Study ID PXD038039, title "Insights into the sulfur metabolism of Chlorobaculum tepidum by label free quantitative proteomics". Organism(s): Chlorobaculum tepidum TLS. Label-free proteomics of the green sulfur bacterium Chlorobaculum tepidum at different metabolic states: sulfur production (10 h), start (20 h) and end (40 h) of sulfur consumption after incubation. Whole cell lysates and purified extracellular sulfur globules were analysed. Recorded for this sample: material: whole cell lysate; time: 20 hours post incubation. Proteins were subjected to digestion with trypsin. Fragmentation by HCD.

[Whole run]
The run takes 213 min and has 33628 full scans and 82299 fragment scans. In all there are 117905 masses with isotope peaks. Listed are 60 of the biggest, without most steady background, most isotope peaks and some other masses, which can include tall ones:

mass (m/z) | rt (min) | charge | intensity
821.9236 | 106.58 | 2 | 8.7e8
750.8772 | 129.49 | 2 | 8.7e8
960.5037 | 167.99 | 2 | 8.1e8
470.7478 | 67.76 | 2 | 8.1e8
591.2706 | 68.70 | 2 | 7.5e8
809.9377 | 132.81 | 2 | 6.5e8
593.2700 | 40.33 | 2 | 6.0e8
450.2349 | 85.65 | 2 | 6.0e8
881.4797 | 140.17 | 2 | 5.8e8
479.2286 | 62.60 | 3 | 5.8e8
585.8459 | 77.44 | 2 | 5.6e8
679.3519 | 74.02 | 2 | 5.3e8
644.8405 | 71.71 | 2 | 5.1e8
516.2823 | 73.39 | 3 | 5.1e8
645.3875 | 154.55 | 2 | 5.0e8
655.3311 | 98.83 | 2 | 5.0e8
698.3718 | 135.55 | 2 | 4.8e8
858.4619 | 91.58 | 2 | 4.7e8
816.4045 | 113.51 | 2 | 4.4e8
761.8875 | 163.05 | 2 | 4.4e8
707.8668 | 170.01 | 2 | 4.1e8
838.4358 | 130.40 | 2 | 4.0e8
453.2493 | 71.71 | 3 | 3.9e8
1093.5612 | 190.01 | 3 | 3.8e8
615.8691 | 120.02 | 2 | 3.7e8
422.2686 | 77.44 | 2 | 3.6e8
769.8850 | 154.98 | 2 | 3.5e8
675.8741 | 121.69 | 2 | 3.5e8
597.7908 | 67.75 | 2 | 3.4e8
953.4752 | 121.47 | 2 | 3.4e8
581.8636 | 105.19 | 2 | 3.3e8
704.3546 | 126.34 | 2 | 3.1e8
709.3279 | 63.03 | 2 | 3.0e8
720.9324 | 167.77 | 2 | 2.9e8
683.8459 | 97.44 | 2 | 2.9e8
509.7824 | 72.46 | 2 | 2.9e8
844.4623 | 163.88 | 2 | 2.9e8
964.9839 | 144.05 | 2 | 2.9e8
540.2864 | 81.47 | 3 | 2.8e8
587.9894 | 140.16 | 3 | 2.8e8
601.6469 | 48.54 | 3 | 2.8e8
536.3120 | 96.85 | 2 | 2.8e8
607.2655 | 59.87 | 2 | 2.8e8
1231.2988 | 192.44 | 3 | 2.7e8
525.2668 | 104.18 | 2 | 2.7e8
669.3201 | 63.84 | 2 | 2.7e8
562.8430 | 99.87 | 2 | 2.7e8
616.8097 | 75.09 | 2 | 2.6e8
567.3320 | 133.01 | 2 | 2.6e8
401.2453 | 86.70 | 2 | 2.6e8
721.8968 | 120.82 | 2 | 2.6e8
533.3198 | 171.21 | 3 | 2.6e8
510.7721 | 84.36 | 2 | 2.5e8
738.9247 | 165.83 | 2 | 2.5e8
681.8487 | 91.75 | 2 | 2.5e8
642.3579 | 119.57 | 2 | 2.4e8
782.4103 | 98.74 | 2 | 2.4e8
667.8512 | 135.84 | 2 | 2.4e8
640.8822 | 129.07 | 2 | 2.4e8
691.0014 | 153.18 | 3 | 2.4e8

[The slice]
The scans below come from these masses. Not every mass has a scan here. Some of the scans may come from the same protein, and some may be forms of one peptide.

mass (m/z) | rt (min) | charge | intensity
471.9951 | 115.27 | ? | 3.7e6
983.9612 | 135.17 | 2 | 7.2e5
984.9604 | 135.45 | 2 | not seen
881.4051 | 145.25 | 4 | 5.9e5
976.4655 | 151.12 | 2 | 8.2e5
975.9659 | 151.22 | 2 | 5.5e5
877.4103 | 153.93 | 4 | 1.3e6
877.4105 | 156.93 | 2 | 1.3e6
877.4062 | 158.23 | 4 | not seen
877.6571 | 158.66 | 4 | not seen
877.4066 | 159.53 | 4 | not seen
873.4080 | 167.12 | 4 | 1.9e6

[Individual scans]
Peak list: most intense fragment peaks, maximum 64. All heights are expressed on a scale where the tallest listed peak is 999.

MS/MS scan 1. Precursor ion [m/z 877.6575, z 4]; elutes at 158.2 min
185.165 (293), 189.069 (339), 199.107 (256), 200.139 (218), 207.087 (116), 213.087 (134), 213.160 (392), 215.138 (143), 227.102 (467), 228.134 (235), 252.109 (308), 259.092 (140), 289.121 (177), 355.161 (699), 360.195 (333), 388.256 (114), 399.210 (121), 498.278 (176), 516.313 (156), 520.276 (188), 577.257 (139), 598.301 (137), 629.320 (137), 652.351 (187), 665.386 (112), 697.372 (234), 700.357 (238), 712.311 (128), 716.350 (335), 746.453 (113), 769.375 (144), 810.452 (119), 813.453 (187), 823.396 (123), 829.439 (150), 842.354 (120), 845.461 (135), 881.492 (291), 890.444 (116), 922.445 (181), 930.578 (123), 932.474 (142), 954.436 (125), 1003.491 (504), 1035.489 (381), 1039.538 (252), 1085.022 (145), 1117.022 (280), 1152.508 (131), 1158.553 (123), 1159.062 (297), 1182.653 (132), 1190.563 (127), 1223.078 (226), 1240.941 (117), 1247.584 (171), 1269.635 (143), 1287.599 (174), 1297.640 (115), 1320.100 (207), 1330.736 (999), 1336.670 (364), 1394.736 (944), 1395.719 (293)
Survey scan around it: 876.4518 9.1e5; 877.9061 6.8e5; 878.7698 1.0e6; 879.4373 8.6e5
Ion assignments:
189.069,b2+
399.210,y3+
498.278,y4+
629.320,y5+
700.357,y6+
890.444,y16-CH4SO++
922.445,y16++
1003.491,y18-CH4SO++
1035.489,y18++
1085.022,y19-CH4SO++
1117.022,y19++
1158.553,y20-CH4SO++
1159.062,y20-CH4SO++ iso1
1190.563,y20++
1247.584,y11+
First choice: GMLNPEQVEEFYPELRDPDM(+15.99)ESAIAMVHSR with an M+1 precursor - 0.75; alternatively GMLNPEQVEEFYPELRDPDMESAIAM(+15.99)VHSR with an M+1 precursor - 0.10; alternatively none of these - 0.15

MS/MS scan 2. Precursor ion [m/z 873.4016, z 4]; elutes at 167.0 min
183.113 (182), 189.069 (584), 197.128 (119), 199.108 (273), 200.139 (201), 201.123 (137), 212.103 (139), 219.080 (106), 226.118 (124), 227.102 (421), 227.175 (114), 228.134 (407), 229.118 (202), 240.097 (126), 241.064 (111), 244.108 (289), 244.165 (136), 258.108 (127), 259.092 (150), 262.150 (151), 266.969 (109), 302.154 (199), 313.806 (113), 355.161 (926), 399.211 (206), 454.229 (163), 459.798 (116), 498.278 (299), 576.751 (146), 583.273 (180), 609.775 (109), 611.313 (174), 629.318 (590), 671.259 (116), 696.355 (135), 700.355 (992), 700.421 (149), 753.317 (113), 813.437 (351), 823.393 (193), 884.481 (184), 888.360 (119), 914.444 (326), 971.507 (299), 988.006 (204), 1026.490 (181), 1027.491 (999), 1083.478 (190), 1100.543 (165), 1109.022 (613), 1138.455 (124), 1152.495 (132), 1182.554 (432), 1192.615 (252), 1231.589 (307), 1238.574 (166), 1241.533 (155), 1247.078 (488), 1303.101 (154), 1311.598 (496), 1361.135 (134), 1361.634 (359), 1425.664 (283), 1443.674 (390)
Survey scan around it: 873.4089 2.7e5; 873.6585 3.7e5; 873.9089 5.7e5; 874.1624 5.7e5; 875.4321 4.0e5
Ion assignments:
189.069,b2+
199.108,int PE-CO
200.139,int LN-CO
201.123,int VE-CO
212.103,int NP
227.102,int PE
228.134,int LN
229.118,int VE
240.097,int EQ-H2O
258.108,int EQ
259.092,int EE
262.150,y2+
302.154,b3+
355.161,int PEQ
399.211,y3+
454.229,int LNPE
498.278,y4+
583.273,int PEQVE
611.313,y5-H2O+
629.318,y5+
700.355,y6+
753.317,b7-NH3+
813.437,y7+
884.481,y8+
914.444,y16++
971.507,y9+
1027.491,y18++
1100.543,y10+
1109.022,y19++
1182.554,y20++
1231.589,y11+
1238.574,y21-NH3++
1247.078,y21++
1311.598,y22++
1361.135,y23++
1361.634,y23++ iso1
1425.664,y13-H2O+
1443.674,y13+
First choice: GMLNPEQVEEFYPELRDPDMESAIAMVHSR - 0.90

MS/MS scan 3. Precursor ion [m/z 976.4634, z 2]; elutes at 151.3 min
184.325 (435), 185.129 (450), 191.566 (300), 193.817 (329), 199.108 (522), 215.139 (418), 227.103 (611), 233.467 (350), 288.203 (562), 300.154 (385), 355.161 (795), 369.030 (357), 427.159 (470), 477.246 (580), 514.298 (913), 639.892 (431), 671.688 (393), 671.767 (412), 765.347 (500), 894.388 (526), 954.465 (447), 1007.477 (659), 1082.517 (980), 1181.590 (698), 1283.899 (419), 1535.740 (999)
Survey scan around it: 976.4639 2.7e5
Ion assignments:
288.203,y2+
355.161,int PEQ
514.298,y4+
1082.517,y8+
1181.590,y9+
1535.740,y12+
First choice: GMLNPEQVEEFYPELR with an M+1 precursor - 0.55; alternatively GMLN(+0.98)PEQVEEFYPELR - 0.25; alternatively none of these - 0.20

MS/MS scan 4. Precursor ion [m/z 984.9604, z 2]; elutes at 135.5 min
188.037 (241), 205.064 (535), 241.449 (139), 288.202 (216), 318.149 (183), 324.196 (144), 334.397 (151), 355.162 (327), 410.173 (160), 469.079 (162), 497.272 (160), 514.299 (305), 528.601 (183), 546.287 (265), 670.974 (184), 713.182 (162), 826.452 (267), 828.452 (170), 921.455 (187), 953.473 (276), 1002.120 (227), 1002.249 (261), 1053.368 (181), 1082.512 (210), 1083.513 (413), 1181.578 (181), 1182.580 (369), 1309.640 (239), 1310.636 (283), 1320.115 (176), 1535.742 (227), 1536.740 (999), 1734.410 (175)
Ion assignments:
205.064,b2+
288.202,y2+
318.149,b3+
355.162,int PEQ
497.272,y4-NH3+
514.299,y4+
953.473,y7+
1082.512,y8+
1083.513,y8+ iso1
1181.578,y9+
1182.580,y9+ iso1
1309.640,y10+
1310.636,y10+ iso1
1535.742,y12+
1536.740,y12+ iso1
First choice: GM(+15.99)LN(+0.98)PEQVEEFYPELR with an M+1 precursor - 0.70; alternatively GM(+15.99)LNPEQ(+0.98)VEEFYPELR with an M+1 precursor - 0.10; alternatively GM(+15.99)LNPEQVEEFYPELR with an M+2 precursor - 0.10

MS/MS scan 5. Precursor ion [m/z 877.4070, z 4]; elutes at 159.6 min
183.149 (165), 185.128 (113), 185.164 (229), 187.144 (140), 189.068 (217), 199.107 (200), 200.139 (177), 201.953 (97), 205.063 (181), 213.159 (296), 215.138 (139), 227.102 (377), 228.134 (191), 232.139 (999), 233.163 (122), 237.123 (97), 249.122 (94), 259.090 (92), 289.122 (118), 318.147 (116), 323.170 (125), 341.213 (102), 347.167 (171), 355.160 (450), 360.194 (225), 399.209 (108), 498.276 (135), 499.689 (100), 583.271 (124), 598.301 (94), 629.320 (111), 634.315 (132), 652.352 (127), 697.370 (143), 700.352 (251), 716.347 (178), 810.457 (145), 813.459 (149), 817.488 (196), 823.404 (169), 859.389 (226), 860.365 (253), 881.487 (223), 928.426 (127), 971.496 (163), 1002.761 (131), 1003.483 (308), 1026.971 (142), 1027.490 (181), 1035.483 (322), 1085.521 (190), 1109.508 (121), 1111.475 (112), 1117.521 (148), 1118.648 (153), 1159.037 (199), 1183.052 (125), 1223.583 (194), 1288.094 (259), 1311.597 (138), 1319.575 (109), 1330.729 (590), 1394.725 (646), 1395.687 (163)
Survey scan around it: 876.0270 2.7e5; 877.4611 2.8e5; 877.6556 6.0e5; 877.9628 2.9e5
Against scan 2, the neutral mass is about 16.02 Da heavier. The peaks in common include scan 2's y3+, y4+, y5+, y6+, y9+, y18++ and y22++.
Ion assignments:
205.063,b2+
318.147,b3+
399.209,y3+
498.276,y4+
629.320,y5+
700.352,y6+
971.496,y9+
1027.490,y18++
1311.597,y22++
First choice: GM(+15.99)LNPEQVEEFYPELRDPDMESAIAMVHSR - 0.85; alternatively none of these - 0.15

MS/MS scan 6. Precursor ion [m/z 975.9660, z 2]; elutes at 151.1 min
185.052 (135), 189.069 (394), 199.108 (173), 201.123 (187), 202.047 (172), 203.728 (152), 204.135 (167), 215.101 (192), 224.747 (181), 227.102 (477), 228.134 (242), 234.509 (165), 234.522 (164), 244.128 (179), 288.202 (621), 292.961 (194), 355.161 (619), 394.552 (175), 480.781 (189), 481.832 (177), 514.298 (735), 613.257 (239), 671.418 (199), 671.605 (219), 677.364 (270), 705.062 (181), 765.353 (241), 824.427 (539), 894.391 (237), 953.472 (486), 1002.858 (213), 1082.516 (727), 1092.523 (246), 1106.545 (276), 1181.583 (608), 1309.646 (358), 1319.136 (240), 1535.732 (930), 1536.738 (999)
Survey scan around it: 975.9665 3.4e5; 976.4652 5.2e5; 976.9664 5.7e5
Ion assignments:
189.069,b2+
199.108,int PE-CO
227.102,int PE
228.134,int LN
288.202,y2+
355.161,int PEQ
514.298,y4+
677.364,y5+
824.427,y6+
953.472,y7+
1082.516,y8+
1181.583,y9+
1309.646,y10+
1535.732,y12+
1536.738,y12+ iso1
First choice: GMLNPEQVEEFYPELR - 0.99

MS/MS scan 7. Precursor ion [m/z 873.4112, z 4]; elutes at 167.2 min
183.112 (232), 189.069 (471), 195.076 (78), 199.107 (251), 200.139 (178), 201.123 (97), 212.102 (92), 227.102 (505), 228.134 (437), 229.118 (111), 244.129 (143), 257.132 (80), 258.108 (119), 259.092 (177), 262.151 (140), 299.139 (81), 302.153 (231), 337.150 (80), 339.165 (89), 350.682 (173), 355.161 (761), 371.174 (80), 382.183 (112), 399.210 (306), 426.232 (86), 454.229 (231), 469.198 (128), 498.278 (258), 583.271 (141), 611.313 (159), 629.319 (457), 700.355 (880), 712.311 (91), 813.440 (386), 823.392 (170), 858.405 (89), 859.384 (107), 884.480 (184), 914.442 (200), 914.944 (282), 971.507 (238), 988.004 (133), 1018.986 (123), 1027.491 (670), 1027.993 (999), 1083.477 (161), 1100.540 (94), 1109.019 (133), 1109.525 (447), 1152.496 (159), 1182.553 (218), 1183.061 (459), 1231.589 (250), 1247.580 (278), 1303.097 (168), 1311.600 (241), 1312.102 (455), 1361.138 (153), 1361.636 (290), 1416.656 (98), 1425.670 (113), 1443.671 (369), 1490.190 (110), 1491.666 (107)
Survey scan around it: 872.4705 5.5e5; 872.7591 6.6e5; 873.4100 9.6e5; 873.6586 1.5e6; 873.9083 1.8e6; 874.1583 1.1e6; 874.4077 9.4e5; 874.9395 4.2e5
Same precursor as scan 2 and at about the same time. The peaks in common include that scan's y11+, y13+, y16++, y18++, y19++, y20++, y22++ and y23++.
Ion assignments:
189.069,b2+
199.107,int PE-CO
200.139,int LN-CO
201.123,int VE-CO
212.102,int NP
227.102,int PE
228.134,int LN
229.118,int VE
258.108,int EQ
259.092,int EE
262.151,y2+
302.153,b3+
337.150,int PEQ-H2O
350.682,y6++
355.161,int PEQ
382.183,y3-NH3+
399.210,y3+
454.229,int LNPE
498.278,y4+
583.271,int PEQVE
611.313,y5-H2O+
629.319,y5+
700.355,y6+
712.311,int PEQVEE
813.440,y7+
884.480,y8+
914.442,y16++
914.944,y16++ iso1
971.507,y9+
1018.986,y18-NH3++
1027.491,y18++
1027.993,y18++ iso1
1109.019,y19++
1182.553,y20++
1183.061,y20++ iso1
1231.589,y11+
1303.097,y22-NH3++
1311.600,y22++
1312.102,y22++ iso1
1361.138,y23++
1361.636,y23++ iso1
1416.656,y24-NH3++
1425.670,y13-H2O+
1443.671,y13+
First choice: GMLNPEQVEEFYPELRDPDMESAIAMVHSR - 0.99

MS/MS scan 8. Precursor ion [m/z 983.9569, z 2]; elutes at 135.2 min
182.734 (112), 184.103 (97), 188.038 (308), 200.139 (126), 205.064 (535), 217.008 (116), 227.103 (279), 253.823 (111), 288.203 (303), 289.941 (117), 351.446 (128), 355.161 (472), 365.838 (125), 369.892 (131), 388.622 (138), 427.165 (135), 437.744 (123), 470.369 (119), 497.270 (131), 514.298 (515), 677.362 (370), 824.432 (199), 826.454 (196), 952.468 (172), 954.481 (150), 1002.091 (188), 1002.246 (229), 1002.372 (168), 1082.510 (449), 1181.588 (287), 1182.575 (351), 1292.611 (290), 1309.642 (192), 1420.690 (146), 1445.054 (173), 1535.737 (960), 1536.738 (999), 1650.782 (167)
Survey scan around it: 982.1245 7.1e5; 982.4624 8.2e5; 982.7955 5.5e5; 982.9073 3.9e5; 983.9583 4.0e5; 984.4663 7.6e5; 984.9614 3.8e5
Against scan 6, this peptide measures about 15.98 Da heavier. Shared peaks include scan 6's y2+, y4+, y5+, y6+, y8+, y9+, y10+ and y12+.
Ion assignments:
205.064,b2+
227.103,int PE
288.203,y2+
355.161,int PEQ
497.270,y4-NH3+
514.298,y4+
677.362,y5+
824.432,y6+
1082.510,y8+
1181.588,y9+
1292.611,y10-NH3+
1309.642,y10+
1535.737,y12+
1536.738,y12+ iso1
First choice: GM(+15.99)LNPEQVEEFYPELR - 0.90

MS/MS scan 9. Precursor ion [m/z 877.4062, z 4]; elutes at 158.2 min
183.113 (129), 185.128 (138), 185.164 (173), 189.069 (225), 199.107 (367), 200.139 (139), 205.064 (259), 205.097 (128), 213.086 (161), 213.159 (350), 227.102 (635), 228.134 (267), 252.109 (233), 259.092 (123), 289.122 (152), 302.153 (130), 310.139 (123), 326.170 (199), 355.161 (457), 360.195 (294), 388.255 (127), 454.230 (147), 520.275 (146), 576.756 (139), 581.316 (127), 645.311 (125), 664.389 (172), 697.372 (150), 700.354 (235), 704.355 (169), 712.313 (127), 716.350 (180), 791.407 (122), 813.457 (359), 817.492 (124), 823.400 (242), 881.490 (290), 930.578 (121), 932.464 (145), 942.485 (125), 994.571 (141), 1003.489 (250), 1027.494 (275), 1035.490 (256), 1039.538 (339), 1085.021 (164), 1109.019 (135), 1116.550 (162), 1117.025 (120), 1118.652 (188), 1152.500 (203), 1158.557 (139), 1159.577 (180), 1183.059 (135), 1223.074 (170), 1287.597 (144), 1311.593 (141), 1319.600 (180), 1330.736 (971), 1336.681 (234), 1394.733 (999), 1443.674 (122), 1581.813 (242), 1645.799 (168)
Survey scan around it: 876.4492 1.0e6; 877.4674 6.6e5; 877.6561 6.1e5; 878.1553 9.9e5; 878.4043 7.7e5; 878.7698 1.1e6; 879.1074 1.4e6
Compared with scan 7, the neutral mass is about 15.98 Da heavier. Shared peaks include that scan's b2+ and b3+. Moved by the same mass, divided by the ion's charge: scan 7's y5+ to 645.311, y6+ to 716.350, y18++ to 1035.490, y19++ to 1117.025, y22++ to 1319.600.
Ion assignments:
189.069,b2+
302.153,b3+
581.316,y5-CH4SO+
645.311,y5+
716.350,y6+
1003.489,y18-CH4SO++
1035.490,y18++
1085.021,y19-CH4SO++
1116.550,y10+
1117.025,y19++
1287.597,y22-CH4SO++
1319.600,y22++
First choice: GMLNPEQVEEFYPELRDPDMESAIAM(+15.99)VHSR - 0.90

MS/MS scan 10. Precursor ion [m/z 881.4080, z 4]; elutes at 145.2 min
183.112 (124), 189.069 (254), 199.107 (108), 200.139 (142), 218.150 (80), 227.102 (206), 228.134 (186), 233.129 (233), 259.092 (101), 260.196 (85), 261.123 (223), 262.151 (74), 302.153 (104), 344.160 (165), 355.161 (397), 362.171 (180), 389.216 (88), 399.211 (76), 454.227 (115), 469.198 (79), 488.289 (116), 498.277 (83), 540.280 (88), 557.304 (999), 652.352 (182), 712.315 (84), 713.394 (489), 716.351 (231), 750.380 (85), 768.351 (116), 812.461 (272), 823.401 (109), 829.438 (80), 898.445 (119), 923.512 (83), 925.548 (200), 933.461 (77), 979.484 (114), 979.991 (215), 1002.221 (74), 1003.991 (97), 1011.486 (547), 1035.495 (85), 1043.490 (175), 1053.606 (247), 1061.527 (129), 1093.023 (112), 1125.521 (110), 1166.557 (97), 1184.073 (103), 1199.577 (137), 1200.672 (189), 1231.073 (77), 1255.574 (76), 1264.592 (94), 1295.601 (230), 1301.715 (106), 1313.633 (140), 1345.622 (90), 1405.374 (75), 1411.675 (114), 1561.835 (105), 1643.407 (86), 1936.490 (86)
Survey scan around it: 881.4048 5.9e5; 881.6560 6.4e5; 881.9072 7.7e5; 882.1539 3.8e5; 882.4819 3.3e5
Against scan 5, the neutral mass is about 16.00 Da heavier. The peaks in common include that scan's y3+ and y4+. Shifted by that mass: scan 5's y6+ to 716.351.
Ion assignments:
189.069,b2+
262.151,y2+
302.153,b3+
399.211,y3+
498.277,y4+
652.352,y6-CH4SO+
716.351,y6+
829.438,y7+
923.512,y9-CH4SO+
1011.486,y18-CH4SO++
1043.490,y18++
1199.577,y11-CH4SO+
First choice: GMLNPEQVEEFYPELRDPDM(+15.99)ESAIAM(+15.99)VHSR - 0.90
Likely interfering peptide: VTPYTFGALVGVPAGNAK/2 at m/z 881.48, with y2+ 218.150, y4+ 389.216, y6+ 557.304, y8+ 713.394, y9+ 812.461, y10+ 925.548, y12+ 1053.606, y13+ 1200.672, y14+ 1301.715, y16+ 1561.835

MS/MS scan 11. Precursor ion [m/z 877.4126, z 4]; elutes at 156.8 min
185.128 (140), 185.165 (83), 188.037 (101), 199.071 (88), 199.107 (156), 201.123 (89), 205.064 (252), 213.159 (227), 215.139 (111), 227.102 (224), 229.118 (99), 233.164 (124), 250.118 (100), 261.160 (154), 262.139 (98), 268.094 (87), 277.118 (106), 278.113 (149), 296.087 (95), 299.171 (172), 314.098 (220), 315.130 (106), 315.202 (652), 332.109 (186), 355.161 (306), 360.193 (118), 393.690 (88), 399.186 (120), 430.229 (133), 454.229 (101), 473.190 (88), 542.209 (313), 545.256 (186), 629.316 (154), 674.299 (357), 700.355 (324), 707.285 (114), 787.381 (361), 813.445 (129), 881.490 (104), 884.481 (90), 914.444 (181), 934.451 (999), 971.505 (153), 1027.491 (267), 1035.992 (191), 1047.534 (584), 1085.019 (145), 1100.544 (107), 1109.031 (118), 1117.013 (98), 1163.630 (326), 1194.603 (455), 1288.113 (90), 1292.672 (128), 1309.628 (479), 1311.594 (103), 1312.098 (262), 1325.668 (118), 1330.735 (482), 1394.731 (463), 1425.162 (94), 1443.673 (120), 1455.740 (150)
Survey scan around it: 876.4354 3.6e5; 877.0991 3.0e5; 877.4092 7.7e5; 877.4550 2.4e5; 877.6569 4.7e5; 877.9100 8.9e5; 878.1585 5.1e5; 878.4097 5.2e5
Same precursor as scan 5, but 3 min earlier. Shared peaks include that scan's b2+, y5+, y6+, y9+, y18++ and y22++.
Ion assignments:
205.064,b2+
629.316,y5+
700.355,y6+
813.445,y7+
884.481,y8+
914.444,y16++
971.505,y9+
1027.491,y18++
1100.544,y10+
1109.031,y19++
1311.594,y22++
1312.098,y22++ iso1
1425.162,y24++
1443.673,y13+
First choice: GM(+15.99)LNPEQVEEFYPELRDPDMESAIAMVHSR - 0.90
Likely interfering peptide: ESDLDFIFIEDDPAK/2 at m/z 877.41, with y3+ 315.202, b3+ 332.109, y4+ 430.229, y5+ 545.256, y6+ 674.299, b6+ 707.285, y7+ 787.381, y8+ 934.451, y9+ 1047.534, y10+ 1194.603, y11+ 1309.628

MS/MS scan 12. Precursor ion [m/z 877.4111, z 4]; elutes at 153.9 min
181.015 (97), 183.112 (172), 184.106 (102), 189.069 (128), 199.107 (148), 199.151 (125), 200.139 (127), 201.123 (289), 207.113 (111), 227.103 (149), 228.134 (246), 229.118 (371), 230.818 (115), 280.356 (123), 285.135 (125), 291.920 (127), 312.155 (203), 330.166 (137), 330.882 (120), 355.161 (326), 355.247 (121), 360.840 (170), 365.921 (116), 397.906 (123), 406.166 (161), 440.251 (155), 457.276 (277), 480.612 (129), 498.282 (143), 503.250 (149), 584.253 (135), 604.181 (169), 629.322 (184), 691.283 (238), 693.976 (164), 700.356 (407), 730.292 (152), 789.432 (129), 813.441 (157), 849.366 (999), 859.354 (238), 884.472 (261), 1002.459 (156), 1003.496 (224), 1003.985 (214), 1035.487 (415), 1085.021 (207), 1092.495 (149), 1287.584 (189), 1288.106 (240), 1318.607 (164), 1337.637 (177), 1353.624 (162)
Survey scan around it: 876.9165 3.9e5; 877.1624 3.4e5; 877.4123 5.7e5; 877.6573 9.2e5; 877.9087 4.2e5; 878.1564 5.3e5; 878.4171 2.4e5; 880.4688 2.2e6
The same precursor as scan 11, but 3 min earlier. A modification may sit on another residue here, which would move the fragments between the two sites. Shared peaks include scan 11's y5+, y6+, y7+ and y8+.
Ion assignments:
189.069,b2+
498.282,y4+
629.322,y5+
700.356,y6+
813.441,y7+
884.472,y8+
1003.496,y18-CH4SO++
1035.487,y18++
First choice: GMLNPEQVEEFYPELRDPDM(+15.99)ESAIAMVHSR - 0.60; alternatively none of these - 0.40

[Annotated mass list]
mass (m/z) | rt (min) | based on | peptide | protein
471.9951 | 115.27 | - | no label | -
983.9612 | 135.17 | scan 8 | GM(+15.99)LNPEQVEEFYPELR | gltB
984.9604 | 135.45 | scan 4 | GM(+15.99)LN(+0.98)PEQVEEFYPELR with an M+1 precursor (uncertain) | gltB
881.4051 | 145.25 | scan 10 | GMLNPEQVEEFYPELRDPDM(+15.99)ESAIAM(+15.99)VHSR | gltB
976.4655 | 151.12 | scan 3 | GMLNPEQVEEFYPELR with an M+1 precursor (uncertain) | gltB
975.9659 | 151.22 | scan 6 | GMLNPEQVEEFYPELR | gltB
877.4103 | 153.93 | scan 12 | GMLNPEQVEEFYPELRDPDM(+15.99)ESAIAMVHSR (uncertain) | gltB, if the peptide is right
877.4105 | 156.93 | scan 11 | GM(+15.99)LNPEQVEEFYPELRDPDMESAIAMVHSR | gltB
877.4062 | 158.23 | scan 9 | GMLNPEQVEEFYPELRDPDMESAIAM(+15.99)VHSR | gltB
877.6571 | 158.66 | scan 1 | GMLNPEQVEEFYPELRDPDM(+15.99)ESAIAMVHSR with an M+1 precursor (site uncertain) | gltB
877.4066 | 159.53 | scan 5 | GM(+15.99)LNPEQVEEFYPELRDPDMESAIAMVHSR | gltB
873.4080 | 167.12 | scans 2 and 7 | GMLNPEQVEEFYPELRDPDMESAIAMVHSR | gltB

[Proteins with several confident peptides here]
- Scans 1, 2, 3, 4, 5, 6, 7, 8, 9, 10 and 11: 2 peptides of Glutamate synthase [NADPH] large chain (gltB, Q8KFC6). These scans cover residues 208-237 of its 1538 residues. Scan 12 may belong here too.